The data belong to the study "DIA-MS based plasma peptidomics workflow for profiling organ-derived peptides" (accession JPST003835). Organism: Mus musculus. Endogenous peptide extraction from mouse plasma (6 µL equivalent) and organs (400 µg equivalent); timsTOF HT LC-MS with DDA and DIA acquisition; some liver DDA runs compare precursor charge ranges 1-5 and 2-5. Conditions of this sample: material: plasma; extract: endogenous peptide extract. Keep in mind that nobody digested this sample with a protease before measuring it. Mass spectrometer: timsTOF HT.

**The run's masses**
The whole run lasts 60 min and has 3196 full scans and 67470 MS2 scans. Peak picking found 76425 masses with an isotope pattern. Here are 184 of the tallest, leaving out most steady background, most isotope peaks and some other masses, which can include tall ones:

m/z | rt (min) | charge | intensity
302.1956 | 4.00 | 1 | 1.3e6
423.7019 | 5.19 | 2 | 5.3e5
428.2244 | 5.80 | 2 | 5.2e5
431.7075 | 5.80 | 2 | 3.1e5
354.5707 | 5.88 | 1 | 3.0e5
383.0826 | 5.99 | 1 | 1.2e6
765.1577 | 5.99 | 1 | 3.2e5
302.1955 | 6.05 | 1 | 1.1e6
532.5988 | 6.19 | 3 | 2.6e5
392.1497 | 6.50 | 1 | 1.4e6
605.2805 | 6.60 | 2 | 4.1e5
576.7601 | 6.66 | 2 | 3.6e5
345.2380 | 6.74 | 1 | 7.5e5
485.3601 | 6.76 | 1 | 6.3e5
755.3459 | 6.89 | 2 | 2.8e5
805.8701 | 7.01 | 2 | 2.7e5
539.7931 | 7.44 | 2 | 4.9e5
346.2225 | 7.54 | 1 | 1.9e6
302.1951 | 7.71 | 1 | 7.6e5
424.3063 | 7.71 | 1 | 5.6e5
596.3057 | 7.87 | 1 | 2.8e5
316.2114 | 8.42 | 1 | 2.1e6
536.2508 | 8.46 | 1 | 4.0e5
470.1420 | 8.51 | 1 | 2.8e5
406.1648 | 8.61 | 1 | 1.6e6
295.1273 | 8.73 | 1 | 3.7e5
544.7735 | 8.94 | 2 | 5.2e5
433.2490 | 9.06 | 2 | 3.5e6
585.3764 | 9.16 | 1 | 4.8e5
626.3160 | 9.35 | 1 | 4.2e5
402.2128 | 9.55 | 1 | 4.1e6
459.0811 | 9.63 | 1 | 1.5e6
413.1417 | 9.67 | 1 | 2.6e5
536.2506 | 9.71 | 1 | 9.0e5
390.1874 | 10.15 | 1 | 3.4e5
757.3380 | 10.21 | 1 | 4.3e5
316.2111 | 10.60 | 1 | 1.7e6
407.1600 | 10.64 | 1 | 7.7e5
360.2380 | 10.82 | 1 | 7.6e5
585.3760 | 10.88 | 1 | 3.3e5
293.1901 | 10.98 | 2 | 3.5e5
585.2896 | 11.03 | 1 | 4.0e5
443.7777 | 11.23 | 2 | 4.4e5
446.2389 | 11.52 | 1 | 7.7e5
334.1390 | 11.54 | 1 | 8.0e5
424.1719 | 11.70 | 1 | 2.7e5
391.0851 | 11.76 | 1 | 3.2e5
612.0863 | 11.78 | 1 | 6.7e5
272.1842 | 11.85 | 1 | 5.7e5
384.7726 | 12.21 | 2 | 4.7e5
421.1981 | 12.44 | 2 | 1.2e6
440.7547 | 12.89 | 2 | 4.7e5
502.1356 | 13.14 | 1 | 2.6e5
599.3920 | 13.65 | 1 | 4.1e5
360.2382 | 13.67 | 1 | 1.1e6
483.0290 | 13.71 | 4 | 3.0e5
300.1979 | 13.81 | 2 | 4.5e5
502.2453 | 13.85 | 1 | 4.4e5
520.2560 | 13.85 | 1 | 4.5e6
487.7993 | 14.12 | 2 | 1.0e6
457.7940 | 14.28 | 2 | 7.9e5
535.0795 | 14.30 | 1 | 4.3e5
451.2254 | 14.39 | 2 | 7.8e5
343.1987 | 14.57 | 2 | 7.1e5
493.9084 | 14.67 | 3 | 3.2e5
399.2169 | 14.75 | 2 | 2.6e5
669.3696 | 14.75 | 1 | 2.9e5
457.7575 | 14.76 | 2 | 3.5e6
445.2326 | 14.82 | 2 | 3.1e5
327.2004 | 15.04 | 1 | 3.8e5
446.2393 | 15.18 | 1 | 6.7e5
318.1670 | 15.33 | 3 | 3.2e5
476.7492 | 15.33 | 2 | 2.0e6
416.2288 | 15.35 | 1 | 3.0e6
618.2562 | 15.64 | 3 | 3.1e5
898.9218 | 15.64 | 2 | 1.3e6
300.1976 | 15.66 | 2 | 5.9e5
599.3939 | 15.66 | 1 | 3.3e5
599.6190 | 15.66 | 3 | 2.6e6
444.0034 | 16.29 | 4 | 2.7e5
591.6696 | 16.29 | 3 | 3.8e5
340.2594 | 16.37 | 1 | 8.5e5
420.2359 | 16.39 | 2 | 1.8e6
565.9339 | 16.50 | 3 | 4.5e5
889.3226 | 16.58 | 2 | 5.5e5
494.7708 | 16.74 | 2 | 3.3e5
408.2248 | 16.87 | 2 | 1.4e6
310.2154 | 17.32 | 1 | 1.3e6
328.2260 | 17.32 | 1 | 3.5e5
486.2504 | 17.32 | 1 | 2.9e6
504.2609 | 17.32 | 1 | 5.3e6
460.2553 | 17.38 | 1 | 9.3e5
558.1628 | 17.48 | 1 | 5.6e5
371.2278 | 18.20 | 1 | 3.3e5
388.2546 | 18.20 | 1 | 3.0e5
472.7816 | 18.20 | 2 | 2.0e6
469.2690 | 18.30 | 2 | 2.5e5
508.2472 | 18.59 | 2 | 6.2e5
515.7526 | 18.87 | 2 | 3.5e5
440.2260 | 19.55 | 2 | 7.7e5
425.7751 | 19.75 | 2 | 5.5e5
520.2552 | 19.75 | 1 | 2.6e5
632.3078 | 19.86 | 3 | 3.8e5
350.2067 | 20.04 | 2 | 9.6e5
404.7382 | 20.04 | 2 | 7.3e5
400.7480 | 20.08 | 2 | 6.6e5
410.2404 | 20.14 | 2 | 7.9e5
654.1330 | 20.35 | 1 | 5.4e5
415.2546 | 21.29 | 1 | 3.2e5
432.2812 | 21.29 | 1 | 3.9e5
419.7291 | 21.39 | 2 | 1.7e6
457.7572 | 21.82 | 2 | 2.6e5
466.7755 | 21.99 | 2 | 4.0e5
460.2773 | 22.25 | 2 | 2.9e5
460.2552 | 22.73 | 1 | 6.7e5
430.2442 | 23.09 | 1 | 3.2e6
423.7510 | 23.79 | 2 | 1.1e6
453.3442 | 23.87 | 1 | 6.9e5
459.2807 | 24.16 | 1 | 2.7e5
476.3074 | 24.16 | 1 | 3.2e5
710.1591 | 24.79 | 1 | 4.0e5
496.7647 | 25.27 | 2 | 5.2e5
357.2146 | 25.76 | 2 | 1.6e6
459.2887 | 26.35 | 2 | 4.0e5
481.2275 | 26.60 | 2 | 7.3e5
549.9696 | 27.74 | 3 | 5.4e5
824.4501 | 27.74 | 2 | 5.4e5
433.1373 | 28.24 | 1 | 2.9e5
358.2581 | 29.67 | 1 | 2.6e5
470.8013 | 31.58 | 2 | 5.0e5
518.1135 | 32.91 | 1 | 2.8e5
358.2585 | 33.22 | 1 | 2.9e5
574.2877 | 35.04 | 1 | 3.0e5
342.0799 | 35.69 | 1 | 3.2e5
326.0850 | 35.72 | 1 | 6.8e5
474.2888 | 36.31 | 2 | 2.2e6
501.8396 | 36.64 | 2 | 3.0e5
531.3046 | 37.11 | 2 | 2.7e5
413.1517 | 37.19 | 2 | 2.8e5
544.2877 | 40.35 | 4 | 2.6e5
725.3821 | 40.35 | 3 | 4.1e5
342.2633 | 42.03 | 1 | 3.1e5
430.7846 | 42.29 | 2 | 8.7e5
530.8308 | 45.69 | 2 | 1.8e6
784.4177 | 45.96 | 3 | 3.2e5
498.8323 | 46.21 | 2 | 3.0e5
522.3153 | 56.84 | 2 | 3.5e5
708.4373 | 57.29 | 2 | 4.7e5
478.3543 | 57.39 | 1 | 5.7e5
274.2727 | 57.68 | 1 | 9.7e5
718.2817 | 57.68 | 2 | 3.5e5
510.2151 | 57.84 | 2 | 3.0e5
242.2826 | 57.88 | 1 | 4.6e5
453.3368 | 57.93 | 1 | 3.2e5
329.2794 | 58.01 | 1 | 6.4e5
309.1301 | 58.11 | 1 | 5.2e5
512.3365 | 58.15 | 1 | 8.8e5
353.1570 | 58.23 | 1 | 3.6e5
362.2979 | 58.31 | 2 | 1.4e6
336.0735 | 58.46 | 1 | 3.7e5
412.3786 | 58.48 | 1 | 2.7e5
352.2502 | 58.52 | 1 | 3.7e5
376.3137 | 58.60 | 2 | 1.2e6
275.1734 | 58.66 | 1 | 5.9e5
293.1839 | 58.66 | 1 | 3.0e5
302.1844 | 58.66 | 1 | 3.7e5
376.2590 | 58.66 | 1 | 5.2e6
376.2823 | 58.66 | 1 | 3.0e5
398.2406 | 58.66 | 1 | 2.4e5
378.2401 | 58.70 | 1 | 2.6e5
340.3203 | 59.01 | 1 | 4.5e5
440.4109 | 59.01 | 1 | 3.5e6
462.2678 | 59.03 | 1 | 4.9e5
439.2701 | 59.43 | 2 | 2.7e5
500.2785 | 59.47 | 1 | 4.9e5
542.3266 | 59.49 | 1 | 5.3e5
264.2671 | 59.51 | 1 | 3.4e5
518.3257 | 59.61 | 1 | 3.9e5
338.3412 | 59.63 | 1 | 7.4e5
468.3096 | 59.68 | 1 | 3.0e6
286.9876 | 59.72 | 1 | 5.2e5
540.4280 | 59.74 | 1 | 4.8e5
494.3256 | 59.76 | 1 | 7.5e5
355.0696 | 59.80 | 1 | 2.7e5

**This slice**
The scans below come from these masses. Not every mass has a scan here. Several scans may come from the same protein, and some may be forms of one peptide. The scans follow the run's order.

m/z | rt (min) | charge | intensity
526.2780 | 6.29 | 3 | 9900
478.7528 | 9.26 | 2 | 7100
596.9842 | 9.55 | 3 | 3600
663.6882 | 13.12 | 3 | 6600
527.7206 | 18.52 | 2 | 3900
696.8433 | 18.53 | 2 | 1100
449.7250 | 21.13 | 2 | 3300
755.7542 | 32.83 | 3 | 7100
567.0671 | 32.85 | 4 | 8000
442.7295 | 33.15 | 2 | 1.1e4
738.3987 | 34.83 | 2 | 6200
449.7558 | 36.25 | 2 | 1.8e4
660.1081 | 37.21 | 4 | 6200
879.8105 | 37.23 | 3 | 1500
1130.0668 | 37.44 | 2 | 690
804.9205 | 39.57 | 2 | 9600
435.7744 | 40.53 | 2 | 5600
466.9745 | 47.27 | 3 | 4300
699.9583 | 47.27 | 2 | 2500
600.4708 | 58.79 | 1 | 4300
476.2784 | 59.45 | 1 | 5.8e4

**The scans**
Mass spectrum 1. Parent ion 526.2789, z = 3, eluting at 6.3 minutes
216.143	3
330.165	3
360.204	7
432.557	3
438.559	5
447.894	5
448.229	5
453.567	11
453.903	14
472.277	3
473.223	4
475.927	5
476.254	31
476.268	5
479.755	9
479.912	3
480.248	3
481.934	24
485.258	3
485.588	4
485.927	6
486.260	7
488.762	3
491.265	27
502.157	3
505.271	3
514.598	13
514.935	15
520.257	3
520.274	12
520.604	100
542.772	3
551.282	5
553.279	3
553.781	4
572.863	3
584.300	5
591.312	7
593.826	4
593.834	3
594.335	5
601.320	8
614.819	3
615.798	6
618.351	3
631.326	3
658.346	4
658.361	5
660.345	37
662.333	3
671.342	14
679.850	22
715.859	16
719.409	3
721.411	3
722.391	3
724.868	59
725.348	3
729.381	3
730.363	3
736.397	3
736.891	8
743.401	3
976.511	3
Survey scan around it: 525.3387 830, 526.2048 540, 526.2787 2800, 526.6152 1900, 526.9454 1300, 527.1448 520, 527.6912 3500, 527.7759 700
Fragment annotation: y(3)-18 = 330.165 | y(6)^2 = 360.204 | b(4) = 472.277 | int. ETIE = 473.223 | y(8)-18^2 = 479.755 | y(8)-17^2 = 480.248 | y(8)^2 = 488.762 | prec-18^3 = 520.274 | prec-17^3 = 520.604 | y(9)^2 = 553.279 | b(5)-17 = 584.300 | y(5) = 591.312 | b(5) = 601.320 | y(11)^2 = 660.345 | b(11)-17^2 = 671.342 | b(11)^2 = 679.850 | y(12)-18^2 = 715.859 | y(6) = 719.409 | y(12)^2 = 724.868 | b(6) = 729.381 | b(12)^2 = 736.397 | y(8) = 976.511
Call: KETIEQEKRSEIS [firm, 99%]
Source protein: Thymosin beta-10 (Tmsb10, Q6ZWY8)

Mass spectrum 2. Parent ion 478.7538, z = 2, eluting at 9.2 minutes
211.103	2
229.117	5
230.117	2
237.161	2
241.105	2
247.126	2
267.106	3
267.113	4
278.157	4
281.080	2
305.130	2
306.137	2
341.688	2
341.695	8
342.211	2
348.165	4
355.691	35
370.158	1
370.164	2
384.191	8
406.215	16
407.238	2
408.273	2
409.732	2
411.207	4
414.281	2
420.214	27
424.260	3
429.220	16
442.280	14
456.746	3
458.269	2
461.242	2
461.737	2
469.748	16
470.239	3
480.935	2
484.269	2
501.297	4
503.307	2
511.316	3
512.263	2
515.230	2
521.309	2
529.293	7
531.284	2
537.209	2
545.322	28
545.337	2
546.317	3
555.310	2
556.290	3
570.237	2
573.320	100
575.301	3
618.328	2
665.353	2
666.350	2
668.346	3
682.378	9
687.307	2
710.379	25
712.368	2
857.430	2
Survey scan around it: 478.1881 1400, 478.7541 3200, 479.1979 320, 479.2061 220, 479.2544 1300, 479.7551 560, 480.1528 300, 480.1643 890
Fragment annotation: y(2)-18 = 229.117 | y(2) = 247.126 | b(5)-18^2 = 278.157 | b(6)^2 = 355.691 | int. TMH = 370.158 | y(3) = 384.191 | b(7)-18^2 = 411.207 | a(4) = 414.281 | b(7)^2 = 420.214 | b(4)-18 = 424.260 | b(4) = 442.280 | prec-18^2 = 469.748 | prec-17^2 = 470.239 | y(4) = 515.230 | a(5) = 545.322 | b(5)-18 = 555.310 | b(5)-17 = 556.290 | b(5) = 573.320 | y(6) = 687.307 | b(6) = 710.379
Call: RIATMHEV [firm, 98%]
Source protein: Elongation factor G, mitochondrial (Gfm1, Q8K0D5)

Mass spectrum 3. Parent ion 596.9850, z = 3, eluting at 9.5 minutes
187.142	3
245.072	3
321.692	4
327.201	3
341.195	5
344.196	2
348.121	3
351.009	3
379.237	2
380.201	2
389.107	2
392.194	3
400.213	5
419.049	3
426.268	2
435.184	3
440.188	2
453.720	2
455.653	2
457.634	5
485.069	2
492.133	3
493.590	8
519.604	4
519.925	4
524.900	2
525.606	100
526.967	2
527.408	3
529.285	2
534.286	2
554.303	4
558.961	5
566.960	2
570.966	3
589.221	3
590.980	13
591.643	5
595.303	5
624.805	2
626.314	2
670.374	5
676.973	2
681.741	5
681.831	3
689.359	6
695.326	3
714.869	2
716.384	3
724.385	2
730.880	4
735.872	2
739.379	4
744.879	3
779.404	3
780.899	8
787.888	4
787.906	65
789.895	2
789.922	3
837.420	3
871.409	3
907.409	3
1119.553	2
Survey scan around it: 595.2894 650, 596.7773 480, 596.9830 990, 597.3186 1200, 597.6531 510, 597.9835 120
Fragment annotation: a(2) = 187.142 | int. PTK = 327.201 | y(13)^3 = 525.606 | prec-18^3 = 590.980 | y(10)^2 = 624.805 | b(6) = 670.374 | y(12)^2 = 739.379 | y(13)-17^2 = 779.404 | y(13)^2 = 787.906 | y(9) = 1119.553
Call: TLPTKETIEQEKRSE [good, 90%]
Source protein: Thymosin beta-10 (Tmsb10, Q6ZWY8)

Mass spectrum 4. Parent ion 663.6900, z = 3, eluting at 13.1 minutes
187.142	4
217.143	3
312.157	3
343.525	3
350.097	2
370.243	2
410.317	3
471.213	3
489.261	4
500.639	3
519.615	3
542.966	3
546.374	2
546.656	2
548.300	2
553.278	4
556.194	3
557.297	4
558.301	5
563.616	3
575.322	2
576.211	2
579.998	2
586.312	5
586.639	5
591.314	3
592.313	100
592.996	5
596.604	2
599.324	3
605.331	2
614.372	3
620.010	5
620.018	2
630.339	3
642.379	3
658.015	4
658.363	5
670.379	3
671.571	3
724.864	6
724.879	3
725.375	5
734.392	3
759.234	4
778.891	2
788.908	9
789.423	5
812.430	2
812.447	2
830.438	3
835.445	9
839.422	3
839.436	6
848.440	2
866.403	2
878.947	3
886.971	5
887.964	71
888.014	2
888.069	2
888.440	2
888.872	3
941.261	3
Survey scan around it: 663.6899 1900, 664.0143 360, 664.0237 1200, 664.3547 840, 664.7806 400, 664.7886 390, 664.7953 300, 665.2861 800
Against scan 3, this peptide measures about 200.12 Da heavier. The peaks in common include that scan's b(6). Shifted by that mass, divided by the ion's charge: scan 3's y(10)^2 to 724.864 (y(12)^2 here), y(12)^2 to 839.436 (y(14)^2 here), y(13)^2 to 887.964 (y(15)^2 here), y(13)^3 to 592.313 (y(15)^3 here).
Fragment annotation: a(2) = 187.142 | y(9)^2 = 553.278 | y(5) = 591.314 | y(15)^3 = 592.313 | a(6) = 642.379 | prec-17^3 = 658.015 | b(6) = 670.379 | y(12)^2 = 724.864 | y(13)^2 = 788.908 | b(14)-18^2 = 812.430 | y(7)-18 = 830.438 | y(14)^2 = 839.436 | y(7) = 848.440 | y(15)-18^2 = 878.947 | y(15)^2 = 887.964
Call: TLPTKETIEQEKRSEIS [firm, 99%]
Source protein: Thymosin beta-10 (Tmsb10, Q6ZWY8)

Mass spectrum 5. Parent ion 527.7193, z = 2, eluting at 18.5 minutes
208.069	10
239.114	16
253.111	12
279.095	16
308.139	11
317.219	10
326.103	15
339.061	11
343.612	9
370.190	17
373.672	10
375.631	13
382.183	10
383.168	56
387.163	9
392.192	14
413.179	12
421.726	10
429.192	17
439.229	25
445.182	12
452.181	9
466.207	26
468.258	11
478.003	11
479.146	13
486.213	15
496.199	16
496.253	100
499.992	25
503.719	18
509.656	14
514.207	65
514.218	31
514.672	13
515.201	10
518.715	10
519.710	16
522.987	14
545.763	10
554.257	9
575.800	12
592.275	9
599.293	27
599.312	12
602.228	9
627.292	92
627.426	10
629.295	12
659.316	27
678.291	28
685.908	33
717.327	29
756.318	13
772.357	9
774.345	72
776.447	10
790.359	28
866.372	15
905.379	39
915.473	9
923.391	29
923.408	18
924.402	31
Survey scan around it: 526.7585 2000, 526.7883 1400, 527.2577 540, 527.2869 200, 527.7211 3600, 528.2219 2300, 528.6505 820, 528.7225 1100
Fragment annotation: int. GSTH = 383.168 | int. STHI = 439.229 | a(5) = 486.213 | b(5)-18 = 496.199 | b(5) = 514.207 | prec-18^2 = 518.715 | a(6) = 599.293 | b(6) = 627.292 | y(5) = 678.291 | b(7) = 790.359 | y(7) = 866.372 | b(8) = 905.379 | y(8) = 923.391 | y(8)+i = 924.402
Call: MGSTHIYDM [firm, 99%]
Source protein: Splicing factor 3B subunit 2 (Sf3b2, Q3UJB0)

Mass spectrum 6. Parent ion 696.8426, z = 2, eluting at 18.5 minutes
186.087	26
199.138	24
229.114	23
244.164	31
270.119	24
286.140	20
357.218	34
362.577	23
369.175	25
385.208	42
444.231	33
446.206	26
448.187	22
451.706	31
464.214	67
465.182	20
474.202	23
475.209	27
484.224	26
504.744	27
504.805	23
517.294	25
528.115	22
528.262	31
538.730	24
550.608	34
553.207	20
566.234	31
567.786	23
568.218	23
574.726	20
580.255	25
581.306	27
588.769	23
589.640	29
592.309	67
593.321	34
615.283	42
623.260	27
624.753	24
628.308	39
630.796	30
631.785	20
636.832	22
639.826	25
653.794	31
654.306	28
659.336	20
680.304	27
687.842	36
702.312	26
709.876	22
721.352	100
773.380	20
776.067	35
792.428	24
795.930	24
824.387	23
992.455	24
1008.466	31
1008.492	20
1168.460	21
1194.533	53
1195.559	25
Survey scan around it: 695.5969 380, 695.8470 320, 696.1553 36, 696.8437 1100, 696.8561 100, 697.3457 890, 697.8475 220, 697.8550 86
Fragment annotation: y(2)-18 = 186.087 | int. VGE = 286.140 | b(4) = 385.208 | y(4)-18 = 446.206 | y(4) = 464.214 | int. GETW = 474.202 | y(8)^2 = 504.744 | y(10)-18^2 = 588.769 | y(5) = 592.309 | prec-18^2 = 687.842 | y(6) = 721.352 | y(10) = 1194.533
Call: VVGETWEKPYQG [firm, 99%]
Source protein: Fibronectin (Fn1, P11276)

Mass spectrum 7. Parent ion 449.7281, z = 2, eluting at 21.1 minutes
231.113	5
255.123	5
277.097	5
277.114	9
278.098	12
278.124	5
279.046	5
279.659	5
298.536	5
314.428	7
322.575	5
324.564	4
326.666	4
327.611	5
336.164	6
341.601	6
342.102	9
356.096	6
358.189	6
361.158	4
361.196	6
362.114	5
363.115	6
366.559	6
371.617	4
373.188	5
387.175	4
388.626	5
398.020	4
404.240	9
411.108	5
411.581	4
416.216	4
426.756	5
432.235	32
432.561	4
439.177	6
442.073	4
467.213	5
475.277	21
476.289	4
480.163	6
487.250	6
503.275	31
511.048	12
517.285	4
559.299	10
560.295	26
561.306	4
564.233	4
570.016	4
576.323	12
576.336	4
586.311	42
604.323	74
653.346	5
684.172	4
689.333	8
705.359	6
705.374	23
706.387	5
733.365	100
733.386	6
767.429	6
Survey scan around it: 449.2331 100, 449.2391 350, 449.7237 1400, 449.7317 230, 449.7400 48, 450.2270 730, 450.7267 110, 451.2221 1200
Fragment annotation: y(2)-18 = 277.114 | b(3) = 361.196 | a(4) = 404.240 | b(4) = 432.235 | y(4) = 467.213 | a(5) = 475.277 | b(5) = 503.275 | a(6) = 576.323 | b(6)-18 = 586.311 | b(6) = 604.323 | b(7) = 733.365
Call: RGFAATEF [firm, 99%]
Source protein: MKIAA4127 protein (Bltp3a, Q570Z6)

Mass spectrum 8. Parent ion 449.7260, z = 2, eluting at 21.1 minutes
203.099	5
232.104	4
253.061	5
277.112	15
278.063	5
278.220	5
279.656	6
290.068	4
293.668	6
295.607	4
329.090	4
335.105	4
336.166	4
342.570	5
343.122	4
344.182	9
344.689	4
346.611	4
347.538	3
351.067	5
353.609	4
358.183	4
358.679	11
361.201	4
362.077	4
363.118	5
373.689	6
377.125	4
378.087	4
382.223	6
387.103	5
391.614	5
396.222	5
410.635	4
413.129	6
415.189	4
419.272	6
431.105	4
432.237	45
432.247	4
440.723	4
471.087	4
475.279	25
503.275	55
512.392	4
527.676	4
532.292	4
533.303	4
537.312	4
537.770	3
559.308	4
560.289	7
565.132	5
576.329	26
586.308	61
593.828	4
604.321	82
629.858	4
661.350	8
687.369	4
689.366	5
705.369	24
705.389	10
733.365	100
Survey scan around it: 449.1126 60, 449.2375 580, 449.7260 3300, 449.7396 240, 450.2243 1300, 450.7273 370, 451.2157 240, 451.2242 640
Same precursor as scan 7 and at about the same time. The peaks in common include scan 7's b(3), b(4), b(5), b(6) and b(7).
Fragment annotation: b(7)-18^2 = 358.183 | b(3) = 361.201 | b(4) = 432.237 | prec-18^2 = 440.723 | a(5) = 475.279 | b(5) = 503.275 | a(6) = 576.329 | b(6)-18 = 586.308 | b(6) = 604.321 | a(7) = 705.369 | b(7) = 733.365
Call: RGFAATEF [good, 95%]
Source protein: MKIAA4127 protein (Bltp3a, Q570Z6)

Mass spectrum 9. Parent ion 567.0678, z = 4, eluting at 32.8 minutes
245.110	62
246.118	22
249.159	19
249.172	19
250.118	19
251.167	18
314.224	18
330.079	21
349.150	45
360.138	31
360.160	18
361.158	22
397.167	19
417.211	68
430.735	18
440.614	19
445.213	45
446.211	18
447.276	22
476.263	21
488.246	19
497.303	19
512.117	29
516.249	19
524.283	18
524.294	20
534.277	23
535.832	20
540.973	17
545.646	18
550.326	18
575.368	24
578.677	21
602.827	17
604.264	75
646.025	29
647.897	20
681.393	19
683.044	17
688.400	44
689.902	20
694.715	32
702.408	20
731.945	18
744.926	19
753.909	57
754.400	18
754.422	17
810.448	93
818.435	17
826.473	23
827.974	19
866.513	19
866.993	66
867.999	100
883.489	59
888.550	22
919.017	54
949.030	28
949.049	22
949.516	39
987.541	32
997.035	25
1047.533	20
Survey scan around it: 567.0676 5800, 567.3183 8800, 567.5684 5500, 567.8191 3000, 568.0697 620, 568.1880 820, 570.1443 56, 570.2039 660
Fragment annotation: y(2) = 245.110 | int. ANY = 349.150 | y(3) = 360.138 | y(7)^2 = 430.735 | b(5)-17 = 516.249 | y(5) = 604.264 | y(12)^2 = 753.909 | y(13)^2 = 810.448 | y(14)^2 = 866.993 | y(16)-17^2 = 997.035
Call: ALANYILFKGKWKKPFDPE [good, 90%]
Source protein: Alpha-1-antitrypsin 1-2 (Serpina1b, P22599) (or a close relative)

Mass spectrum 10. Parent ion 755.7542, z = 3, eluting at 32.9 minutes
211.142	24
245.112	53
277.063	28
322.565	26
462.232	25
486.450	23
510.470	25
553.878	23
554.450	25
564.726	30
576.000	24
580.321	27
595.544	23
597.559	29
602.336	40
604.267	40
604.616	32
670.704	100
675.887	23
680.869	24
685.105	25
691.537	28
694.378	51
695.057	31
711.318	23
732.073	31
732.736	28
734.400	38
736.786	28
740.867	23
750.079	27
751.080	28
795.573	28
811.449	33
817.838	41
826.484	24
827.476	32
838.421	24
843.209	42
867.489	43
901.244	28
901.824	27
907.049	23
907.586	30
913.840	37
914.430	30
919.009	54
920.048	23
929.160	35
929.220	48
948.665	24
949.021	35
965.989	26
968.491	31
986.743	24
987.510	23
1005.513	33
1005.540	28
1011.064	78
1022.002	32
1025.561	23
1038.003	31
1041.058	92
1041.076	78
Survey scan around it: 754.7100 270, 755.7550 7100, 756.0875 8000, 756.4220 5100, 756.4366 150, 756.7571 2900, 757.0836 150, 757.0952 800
Fragment annotation: y(2) = 245.112 | y(17)^3 = 694.378 | y(18)^3 = 732.073 | prec-17^3 = 750.079 | y(16)^2 = 1005.540 | b(17)^2 = 1011.064 | y(17)^2 = 1041.058
Call: ALANYILFKGKWKKPFDPE [tentative, 60%]
Source protein: Alpha-1-antitrypsin 1-2 (Serpina1b, P22599) (or a close relative), if the peptide is right

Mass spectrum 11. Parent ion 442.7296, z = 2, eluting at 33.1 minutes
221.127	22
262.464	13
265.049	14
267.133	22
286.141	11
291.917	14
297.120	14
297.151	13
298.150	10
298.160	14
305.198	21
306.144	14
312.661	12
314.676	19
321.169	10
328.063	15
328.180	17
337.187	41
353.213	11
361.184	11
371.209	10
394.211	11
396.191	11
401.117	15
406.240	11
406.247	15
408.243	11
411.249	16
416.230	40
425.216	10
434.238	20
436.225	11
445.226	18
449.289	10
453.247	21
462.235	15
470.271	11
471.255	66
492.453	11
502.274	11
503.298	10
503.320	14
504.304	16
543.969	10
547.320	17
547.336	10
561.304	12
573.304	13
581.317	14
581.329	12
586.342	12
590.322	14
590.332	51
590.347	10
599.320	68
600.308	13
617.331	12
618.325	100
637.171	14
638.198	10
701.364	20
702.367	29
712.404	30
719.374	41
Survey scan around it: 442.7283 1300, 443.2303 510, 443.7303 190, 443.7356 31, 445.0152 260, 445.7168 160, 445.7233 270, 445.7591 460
Fragment annotation: y(2) = 267.133 | b(3) = 286.141 | int. GFT = 306.144 | y(3)-18 = 396.191 | int. KGFT = 434.238 | b(5)-18 = 453.247 | b(5) = 471.255 | a(6) = 590.332 | y(5) = 599.320 | b(6) = 618.325 | b(7)-18 = 701.364 | y(6) = 712.404 | b(7) = 719.374
Call: DGLKGFTF [firm, 98%]
Source protein: Transmembrane protein 135 (Tmem135, Q9CYV5)

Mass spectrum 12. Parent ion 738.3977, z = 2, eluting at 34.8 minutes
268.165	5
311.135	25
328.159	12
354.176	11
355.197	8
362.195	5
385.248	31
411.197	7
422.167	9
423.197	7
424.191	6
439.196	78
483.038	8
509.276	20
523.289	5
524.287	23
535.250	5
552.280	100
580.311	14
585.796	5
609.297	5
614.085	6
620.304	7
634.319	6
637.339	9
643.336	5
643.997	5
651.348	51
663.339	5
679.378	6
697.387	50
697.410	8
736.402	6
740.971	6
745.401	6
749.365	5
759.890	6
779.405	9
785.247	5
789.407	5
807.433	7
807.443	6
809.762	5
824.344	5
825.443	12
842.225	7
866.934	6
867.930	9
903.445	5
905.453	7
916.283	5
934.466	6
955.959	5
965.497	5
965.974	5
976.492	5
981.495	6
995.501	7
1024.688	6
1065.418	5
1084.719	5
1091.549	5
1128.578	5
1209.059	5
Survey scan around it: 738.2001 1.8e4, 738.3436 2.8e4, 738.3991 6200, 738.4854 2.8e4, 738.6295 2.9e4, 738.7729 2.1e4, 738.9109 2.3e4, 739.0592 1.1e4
Fragment annotation: int. PVA = 268.165 | b(3) = 311.135 | int. AQQ = 328.159 | int. QPQ = 354.176 | int. SPVA = 355.197 | y(4) = 385.248 | a(4) = 411.197 | b(4)-17 = 422.167 | b(4) = 439.196 | int. PQSPV = 509.276 | a(5) = 524.287 | b(5)-17 = 535.250 | b(5) = 552.280 | int. PQSPVA = 580.311 | b(6)-17 = 634.319 | b(6) = 651.348 | y(7)-18 = 679.378 | y(7) = 697.387 | b(7) = 779.405 | y(8)-18 = 807.433 | y(8) = 825.443 | b(10) = 1091.549
Call: [Gln->pyro-Glu]-QAQQIVQPQSPVAV [good, 90%]
Source protein: Fibronectin (Fn1, P11276)

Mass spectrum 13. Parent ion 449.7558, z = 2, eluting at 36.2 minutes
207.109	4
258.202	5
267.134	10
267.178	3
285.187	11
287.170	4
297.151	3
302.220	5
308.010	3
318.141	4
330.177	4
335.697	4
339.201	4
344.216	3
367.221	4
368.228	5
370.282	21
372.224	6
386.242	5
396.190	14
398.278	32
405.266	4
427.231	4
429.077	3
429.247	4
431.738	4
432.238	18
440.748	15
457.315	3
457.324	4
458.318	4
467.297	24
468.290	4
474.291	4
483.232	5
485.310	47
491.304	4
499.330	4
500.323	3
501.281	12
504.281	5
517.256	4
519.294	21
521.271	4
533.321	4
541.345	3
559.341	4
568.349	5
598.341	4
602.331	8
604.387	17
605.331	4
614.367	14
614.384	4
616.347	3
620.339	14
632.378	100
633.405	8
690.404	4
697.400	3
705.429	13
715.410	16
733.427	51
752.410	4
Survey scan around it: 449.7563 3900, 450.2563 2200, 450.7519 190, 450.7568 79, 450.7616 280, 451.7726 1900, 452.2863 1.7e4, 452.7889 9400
Fragment annotation: y(2) = 267.134 | b(7)^2 = 367.221 | a(4) = 370.282 | y(3)-18 = 396.190 | b(4) = 398.278 | prec-18^2 = 440.748 | a(5) = 457.315 | b(5)-18 = 467.297 | b(5) = 485.310 | a(6) = 604.387 | b(6)-18 = 614.367 | b(6) = 632.378 | a(7) = 705.429 | b(7)-18 = 715.410 | b(7) = 733.427
Call: KGVISFTF [good, 95%]
Source protein: Armadillo repeat-containing protein 1 (Armc1, Q9D7A8)

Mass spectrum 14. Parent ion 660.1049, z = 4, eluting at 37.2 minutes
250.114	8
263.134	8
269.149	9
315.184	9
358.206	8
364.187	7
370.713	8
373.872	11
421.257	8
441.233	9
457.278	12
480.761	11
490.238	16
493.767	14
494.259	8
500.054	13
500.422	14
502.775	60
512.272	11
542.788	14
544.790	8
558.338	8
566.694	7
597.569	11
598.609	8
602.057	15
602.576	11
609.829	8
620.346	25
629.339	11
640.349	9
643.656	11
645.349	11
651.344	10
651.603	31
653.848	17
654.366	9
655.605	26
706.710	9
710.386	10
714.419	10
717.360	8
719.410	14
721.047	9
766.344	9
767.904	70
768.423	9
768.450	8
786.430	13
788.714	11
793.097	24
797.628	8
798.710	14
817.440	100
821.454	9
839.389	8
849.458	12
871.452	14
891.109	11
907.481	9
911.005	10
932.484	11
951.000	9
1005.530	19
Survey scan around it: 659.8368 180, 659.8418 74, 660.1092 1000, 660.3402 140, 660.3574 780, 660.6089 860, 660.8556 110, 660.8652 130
Fragment annotation: int. QKT = 358.206 | y(3) = 364.187 | int. TVQK = 457.278 | y(9)-18^2 = 493.767 | y(9)-17^2 = 494.259 | y(9)^2 = 502.775 | b(14)^3 = 512.272 | y(11)^2 = 609.829 | y(5) = 620.346 | b(18)^3 = 640.349 | b(12)^2 = 653.848 | prec-18^4 = 655.605 | b(13)^2 = 710.386 | y(6) = 719.410 | b(14)^2 = 767.904 | b(15)^2 = 817.440 | y(8) = 907.481 | b(18)-18^2 = 951.000
Call: TLPHPNLHGPEILDVPSTVQKTPF [good, 90%]
Source protein: Fibronectin (Fn1, P11276)

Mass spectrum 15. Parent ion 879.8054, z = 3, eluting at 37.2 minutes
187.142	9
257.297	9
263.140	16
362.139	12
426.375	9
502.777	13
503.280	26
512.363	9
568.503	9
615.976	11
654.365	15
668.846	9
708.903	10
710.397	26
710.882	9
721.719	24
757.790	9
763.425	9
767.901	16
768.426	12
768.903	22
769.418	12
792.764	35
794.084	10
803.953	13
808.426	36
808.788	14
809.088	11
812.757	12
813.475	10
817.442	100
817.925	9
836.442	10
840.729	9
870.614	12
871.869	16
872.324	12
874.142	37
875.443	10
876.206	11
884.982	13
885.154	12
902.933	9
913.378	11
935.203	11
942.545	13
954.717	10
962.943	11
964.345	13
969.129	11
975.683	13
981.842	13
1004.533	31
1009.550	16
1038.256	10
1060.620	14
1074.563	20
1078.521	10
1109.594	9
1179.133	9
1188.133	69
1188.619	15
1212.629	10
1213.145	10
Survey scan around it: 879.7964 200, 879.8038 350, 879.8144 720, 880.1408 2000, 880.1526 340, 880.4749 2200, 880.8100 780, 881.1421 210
Same neutral mass as scan 14, at another charge and at about the same time. Recurring here: that scan's b(13)^2, b(14)^2, b(15)^2 and y(9)^2.
Fragment annotation: a(2) = 187.142 | y(2) = 263.140 | y(9)^2 = 502.777 | b(13)^2 = 710.397 | b(14)^2 = 767.901 | b(15)-18^2 = 808.426 | b(15)^2 = 817.442 | prec-17^3 = 874.142 | y(9) = 1004.533 | b(19)^2 = 1009.550 | b(22)-18^2 = 1179.133 | b(22)^2 = 1188.133
Call: TLPHPNLHGPEILDVPSTVQKTPF [tentative, 60%]
Source protein: Fibronectin (Fn1, P11276), if the peptide is right

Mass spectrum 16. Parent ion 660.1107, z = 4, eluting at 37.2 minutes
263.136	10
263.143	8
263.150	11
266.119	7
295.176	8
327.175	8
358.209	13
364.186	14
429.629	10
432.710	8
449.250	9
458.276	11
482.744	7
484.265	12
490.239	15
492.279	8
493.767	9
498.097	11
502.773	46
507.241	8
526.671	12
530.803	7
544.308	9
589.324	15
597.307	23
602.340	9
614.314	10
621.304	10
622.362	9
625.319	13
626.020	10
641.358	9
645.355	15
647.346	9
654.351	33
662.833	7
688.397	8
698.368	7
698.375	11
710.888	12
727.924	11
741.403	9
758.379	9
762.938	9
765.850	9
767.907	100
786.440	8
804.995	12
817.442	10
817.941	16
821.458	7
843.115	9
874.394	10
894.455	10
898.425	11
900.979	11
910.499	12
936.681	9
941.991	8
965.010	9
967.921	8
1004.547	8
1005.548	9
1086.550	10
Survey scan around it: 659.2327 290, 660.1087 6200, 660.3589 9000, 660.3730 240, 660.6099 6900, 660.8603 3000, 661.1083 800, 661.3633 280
The same precursor as scan 14 and at about the same time. The peaks in common include that scan's b(14)^2, b(15)^2, y(3) and y(9)^2.
Fragment annotation: y(2) = 263.136 | int. QKT = 358.209 | y(3) = 364.186 | b(4) = 449.250 | b(9)^2 = 484.265 | y(4) = 492.279 | y(9)-18^2 = 493.767 | y(9)^2 = 502.773 | b(11)^2 = 597.307 | y(5)-18 = 602.340 | int. PSTVQK = 641.358 | b(14)^2 = 767.907 | b(15)^2 = 817.442 | b(15)^2+i = 817.941 | b(17)-17^2 = 900.979 | b(8) = 910.499 | y(9) = 1004.547 | y(9)+i = 1005.548 | y(20)-17^2 = 1086.550
Call: TLPHPNLHGPEILDVPSTVQKTPF [good, 90%]
Source protein: Fibronectin (Fn1, P11276)

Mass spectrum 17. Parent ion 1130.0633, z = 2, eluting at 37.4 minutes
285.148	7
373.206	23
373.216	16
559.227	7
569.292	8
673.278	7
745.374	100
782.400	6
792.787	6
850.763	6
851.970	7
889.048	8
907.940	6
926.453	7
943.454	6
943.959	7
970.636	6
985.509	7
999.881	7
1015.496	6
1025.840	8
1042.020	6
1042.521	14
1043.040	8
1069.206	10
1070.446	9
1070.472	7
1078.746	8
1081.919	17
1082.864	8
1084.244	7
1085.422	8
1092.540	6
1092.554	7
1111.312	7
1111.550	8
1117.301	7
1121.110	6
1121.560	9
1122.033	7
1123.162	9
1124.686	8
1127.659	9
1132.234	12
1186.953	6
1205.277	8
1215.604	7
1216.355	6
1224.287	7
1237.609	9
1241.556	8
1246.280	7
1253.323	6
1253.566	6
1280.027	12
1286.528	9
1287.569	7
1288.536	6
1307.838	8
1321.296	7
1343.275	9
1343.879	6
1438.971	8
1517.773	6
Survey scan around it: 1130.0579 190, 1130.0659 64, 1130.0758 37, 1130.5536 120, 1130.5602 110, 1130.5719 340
Fragment annotation: y(4) = 373.206 | b(5) = 559.227 | int. PSTSPV = 569.292 | b(6) = 673.278 | y(8) = 745.374 | b(17)^2 = 943.959 | b(19)^2 = 1042.020 | b(19)^2+i = 1042.521 | b(20)^2 = 1092.554 | prec-17^2 = 1121.560 | b(11) = 1215.604
Call: TDVQDNSISVRWLPSTSPVTG [good, 90%]
Source protein: Fibronectin (Fn1, P11276)

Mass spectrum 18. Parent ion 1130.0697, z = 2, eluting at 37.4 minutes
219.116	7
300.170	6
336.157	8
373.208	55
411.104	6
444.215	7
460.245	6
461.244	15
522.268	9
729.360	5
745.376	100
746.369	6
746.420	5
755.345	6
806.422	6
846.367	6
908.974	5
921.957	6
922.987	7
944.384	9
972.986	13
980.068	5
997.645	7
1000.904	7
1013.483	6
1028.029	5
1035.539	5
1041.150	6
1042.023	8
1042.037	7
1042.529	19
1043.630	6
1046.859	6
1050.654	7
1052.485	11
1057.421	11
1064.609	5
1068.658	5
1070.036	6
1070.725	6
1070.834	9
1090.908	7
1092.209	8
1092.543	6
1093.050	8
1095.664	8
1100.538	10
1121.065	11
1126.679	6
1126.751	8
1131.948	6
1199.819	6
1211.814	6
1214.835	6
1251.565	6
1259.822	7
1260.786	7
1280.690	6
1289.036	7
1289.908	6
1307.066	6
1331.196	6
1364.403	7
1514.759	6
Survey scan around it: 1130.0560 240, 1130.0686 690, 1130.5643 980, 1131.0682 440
Same precursor as scan 17 and at about the same time. Recurring here: scan 17's b(19)^2, b(20)^2, y(4) and y(8).
Fragment annotation: y(4) = 373.208 | b(4) = 444.215 | y(5) = 460.245 | y(8) = 745.376 | b(14)^2 = 806.422 | b(19)^2 = 1042.023 | b(20)^2 = 1092.543 | b(20)^2+i = 1093.050 | prec-18^2 = 1121.065 | b(13) = 1514.759
Call: TDVQDNSISVRWLPSTSPVTG [good, 90%]
Source protein: Fibronectin (Fn1, P11276)

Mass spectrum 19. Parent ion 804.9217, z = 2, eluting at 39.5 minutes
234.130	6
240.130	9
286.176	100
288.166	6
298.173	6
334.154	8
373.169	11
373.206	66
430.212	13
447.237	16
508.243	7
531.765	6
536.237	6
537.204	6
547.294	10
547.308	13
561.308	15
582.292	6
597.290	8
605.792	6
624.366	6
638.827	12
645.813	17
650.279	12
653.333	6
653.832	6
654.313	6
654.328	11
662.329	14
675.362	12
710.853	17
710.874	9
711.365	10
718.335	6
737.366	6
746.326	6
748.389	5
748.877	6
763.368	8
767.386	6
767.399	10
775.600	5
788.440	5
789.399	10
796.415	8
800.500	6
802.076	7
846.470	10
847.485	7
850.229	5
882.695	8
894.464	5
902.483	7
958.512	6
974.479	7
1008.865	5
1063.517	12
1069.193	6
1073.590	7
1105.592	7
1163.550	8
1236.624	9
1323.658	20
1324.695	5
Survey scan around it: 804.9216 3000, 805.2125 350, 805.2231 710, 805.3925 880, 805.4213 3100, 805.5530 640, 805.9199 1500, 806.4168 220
Fragment annotation: b(3)-18 = 240.130 | y(3) = 286.176 | int. SPL = 298.173 | b(4) = 373.169 | y(4) = 373.206 | b(5) = 536.237 | b(6) = 650.279 | b(12)-18^2 = 653.333 | b(12)-17^2 = 653.832 | b(12)^2 = 662.329 | b(13)^2 = 710.853 | b(7)-17 = 746.326 | y(14)^2 = 748.389 | b(7) = 763.368 | b(14)^2 = 767.399 | prec-17^2 = 796.415 | y(8) = 846.470 | b(9)-18 = 974.479 | y(10) = 1073.590 | b(10) = 1105.592 | b(11) = 1236.624 | b(12) = 1323.658
Call: ISGDYNLKTLMSPLG [firm, 99%]
Source protein: Alpha-1-antitrypsin 1-2 (Serpina1b, P22599)

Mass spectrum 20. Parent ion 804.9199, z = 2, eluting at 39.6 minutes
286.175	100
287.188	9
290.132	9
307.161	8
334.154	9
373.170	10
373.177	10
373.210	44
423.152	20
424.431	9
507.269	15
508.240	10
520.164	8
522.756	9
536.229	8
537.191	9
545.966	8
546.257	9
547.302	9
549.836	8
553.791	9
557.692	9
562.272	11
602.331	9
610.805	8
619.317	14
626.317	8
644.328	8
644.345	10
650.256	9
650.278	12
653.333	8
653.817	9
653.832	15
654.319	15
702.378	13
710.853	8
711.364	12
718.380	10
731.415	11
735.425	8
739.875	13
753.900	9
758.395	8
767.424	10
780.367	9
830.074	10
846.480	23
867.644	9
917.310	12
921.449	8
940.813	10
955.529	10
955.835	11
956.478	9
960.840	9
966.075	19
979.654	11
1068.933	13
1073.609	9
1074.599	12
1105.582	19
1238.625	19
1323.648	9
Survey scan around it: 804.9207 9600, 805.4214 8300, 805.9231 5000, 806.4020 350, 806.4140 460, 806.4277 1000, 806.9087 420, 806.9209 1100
Same precursor as scan 19 and at about the same time. Shared peaks include that scan's b(6), b(10), b(12), b(13)^2, y(3), y(4), y(8) and y(10).
Fragment annotation: y(3) = 286.175 | b(4) = 373.170 | y(4) = 373.210 | int. SGDY = 423.152 | a(5) = 508.240 | b(5) = 536.229 | b(6) = 650.278 | b(12)-18^2 = 653.333 | b(12)-17^2 = 653.817 | b(13)^2 = 710.853 | y(7) = 718.380 | y(14)-17^2 = 739.875 | b(14)-18^2 = 758.395 | y(8) = 846.480 | y(10) = 1073.609 | b(10) = 1105.582 | b(12) = 1323.648
Call: ISGDYNLKTLMSPLG [firm, 99%]
Source protein: Alpha-1-antitrypsin 1-2 (Serpina1b, P22599)

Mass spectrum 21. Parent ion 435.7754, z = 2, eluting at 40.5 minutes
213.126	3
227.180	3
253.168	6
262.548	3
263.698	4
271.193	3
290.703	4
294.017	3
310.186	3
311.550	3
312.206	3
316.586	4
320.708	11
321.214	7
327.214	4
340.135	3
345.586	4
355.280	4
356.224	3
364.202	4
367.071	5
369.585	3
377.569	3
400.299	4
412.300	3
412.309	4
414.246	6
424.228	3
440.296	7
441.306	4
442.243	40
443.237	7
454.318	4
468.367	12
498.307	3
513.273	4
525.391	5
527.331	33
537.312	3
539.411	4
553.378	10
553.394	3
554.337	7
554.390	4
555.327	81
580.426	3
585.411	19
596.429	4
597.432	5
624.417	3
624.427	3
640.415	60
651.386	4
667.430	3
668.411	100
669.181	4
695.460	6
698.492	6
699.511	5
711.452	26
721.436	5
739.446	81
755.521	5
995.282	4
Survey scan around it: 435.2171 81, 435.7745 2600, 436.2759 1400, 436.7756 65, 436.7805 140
Fragment annotation: int. GLR = 327.214 | a(4) = 414.246 | b(4)-18 = 424.228 | b(4) = 442.243 | int. RLIA = 454.318 | a(5) = 527.331 | b(5)-18 = 537.312 | b(5) = 555.327 | y(5) = 585.411 | a(6) = 640.415 | b(6)-17 = 651.386 | b(6) = 668.411 | y(6) = 698.492 | a(7) = 711.452 | b(7)-18 = 721.436 | b(7) = 739.446 | y(7) = 755.521
Call: DGLRLIAL [firm, 99%]
Source protein: Filamin-B (Flnb, Q80X90) (or a close relative)

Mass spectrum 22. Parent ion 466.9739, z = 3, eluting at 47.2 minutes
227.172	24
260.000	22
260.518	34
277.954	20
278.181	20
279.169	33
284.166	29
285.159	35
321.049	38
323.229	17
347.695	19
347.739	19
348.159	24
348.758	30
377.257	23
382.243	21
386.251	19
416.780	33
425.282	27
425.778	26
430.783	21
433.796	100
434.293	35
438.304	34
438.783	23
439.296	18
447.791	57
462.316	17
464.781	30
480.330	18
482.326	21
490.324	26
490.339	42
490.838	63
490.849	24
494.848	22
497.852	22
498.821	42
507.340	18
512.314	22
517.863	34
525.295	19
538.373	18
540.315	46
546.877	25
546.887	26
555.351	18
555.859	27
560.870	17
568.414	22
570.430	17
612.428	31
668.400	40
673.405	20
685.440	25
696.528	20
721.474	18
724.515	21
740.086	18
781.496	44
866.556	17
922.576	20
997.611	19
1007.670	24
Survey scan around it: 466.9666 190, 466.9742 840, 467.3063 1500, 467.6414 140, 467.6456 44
Fragment annotation: y(2) = 279.169 | b(3) = 284.166 | b(8)-18^2 = 382.243 | b(9)-18^2 = 438.783 | b(9)^2 = 447.791 | b(6) = 540.315 | b(11)^2 = 560.870 | b(7) = 668.400 | b(8) = 781.496 | b(10) = 1007.670
Call: SPVKGAKLILIFL [firm, 98%]
Source protein: Lysosome-associated membrane glycoprotein 2 (Lamp2, P17047)

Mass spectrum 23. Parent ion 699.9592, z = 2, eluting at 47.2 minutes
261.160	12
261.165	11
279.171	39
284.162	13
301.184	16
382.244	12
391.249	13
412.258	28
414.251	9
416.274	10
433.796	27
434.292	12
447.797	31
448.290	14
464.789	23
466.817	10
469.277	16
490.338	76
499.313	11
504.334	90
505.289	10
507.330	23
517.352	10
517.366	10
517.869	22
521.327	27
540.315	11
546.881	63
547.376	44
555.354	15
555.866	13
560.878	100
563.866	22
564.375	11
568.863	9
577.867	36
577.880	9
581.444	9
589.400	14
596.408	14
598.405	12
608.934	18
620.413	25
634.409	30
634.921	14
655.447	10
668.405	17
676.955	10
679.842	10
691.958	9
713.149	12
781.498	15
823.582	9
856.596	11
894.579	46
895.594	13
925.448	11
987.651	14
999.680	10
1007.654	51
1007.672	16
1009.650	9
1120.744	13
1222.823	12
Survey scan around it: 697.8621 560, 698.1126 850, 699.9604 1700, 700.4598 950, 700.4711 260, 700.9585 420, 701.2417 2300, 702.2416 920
Same neutral mass as scan 22, at another charge and at about the same time. Shared peaks include scan 22's b(3), b(6), b(7), b(8), b(9)^2, b(10), b(11)^2 and y(2).
Fragment annotation: y(2)-18 = 261.160 | y(2) = 279.171 | b(3) = 284.162 | b(8)-18^2 = 382.244 | b(8)^2 = 391.249 | b(4) = 412.258 | b(9)^2 = 447.797 | b(5) = 469.277 | b(10)^2 = 504.334 | b(6) = 540.315 | b(11)^2 = 560.878 | b(12)^2 = 634.409 | b(7) = 668.405 | b(8) = 781.498 | b(9) = 894.579 | y(9) = 987.651 | b(10) = 1007.654 | b(11) = 1120.744
Call: SPVKGAKLILIFL [firm, 99%]
Source protein: Lysosome-associated membrane glycoprotein 2 (Lamp2, P17047)

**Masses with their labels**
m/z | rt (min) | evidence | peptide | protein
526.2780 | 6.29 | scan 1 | KETIEQEKRSEIS | Tmsb10
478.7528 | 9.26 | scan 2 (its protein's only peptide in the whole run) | RIATMHEV | Gfm1 (rests on one peptide)
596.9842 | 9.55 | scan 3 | TLPTKETIEQEKRSE | Tmsb10
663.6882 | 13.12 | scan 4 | TLPTKETIEQEKRSEIS | Tmsb10
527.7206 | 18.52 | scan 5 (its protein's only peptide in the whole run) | MGSTHIYDM | Sf3b2 (rests on one peptide)
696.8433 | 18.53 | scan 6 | VVGETWEKPYQG | Fn1
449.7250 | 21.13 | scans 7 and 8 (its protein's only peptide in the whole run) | RGFAATEF | Bltp3a (rests on one peptide)
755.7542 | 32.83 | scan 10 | ALANYILFKGKWKKPFDPE (uncertain) | Serpina1b (or a close relative), if the peptide is right
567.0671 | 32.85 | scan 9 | ALANYILFKGKWKKPFDPE | Serpina1b (or a close relative)
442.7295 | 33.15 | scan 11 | DGLKGFTF | Tmem135
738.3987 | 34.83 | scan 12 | [Gln->pyro-Glu]-QAQQIVQPQSPVAV | Fn1
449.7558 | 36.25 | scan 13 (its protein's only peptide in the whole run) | KGVISFTF | Armc1 (rests on one peptide)
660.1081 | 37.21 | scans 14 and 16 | TLPHPNLHGPEILDVPSTVQKTPF | Fn1
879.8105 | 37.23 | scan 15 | TLPHPNLHGPEILDVPSTVQKTPF (uncertain) | Fn1, if the peptide is right
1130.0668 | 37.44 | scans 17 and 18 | TDVQDNSISVRWLPSTSPVTG | Fn1
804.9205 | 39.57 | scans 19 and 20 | ISGDYNLKTLMSPLG | Serpina1b
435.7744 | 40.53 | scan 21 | DGLRLIAL | Flnb (or a close relative)
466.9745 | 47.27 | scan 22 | SPVKGAKLILIFL | Lamp2
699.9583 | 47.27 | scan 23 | SPVKGAKLILIFL | Lamp2
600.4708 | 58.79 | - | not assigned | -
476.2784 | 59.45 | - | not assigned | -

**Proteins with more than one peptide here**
- Scans 1, 3 and 4: 3 peptides of Thymosin beta-10 (Tmsb10, Q6ZWY8). These scans cover residues 28-44 of its 44 residues.
- Scans 6, 12, 14, 16, 17 and 18: 4 peptides of Fibronectin (Fn1, P11276). These scans cover residues 33-46, 197-208, 1641-1661 and 2089-2112 of its 2477 residues. Scan 15 may belong here too.
- Scans 9, 19 and 20: 2 peptides of Alpha-1-antitrypsin 1-2 (Serpina1b, P22599). These scans cover residues 201-219 and 311-325 of its 413 residues. 1 of the peptides could also come from a close relative. Scan 10 may belong here too.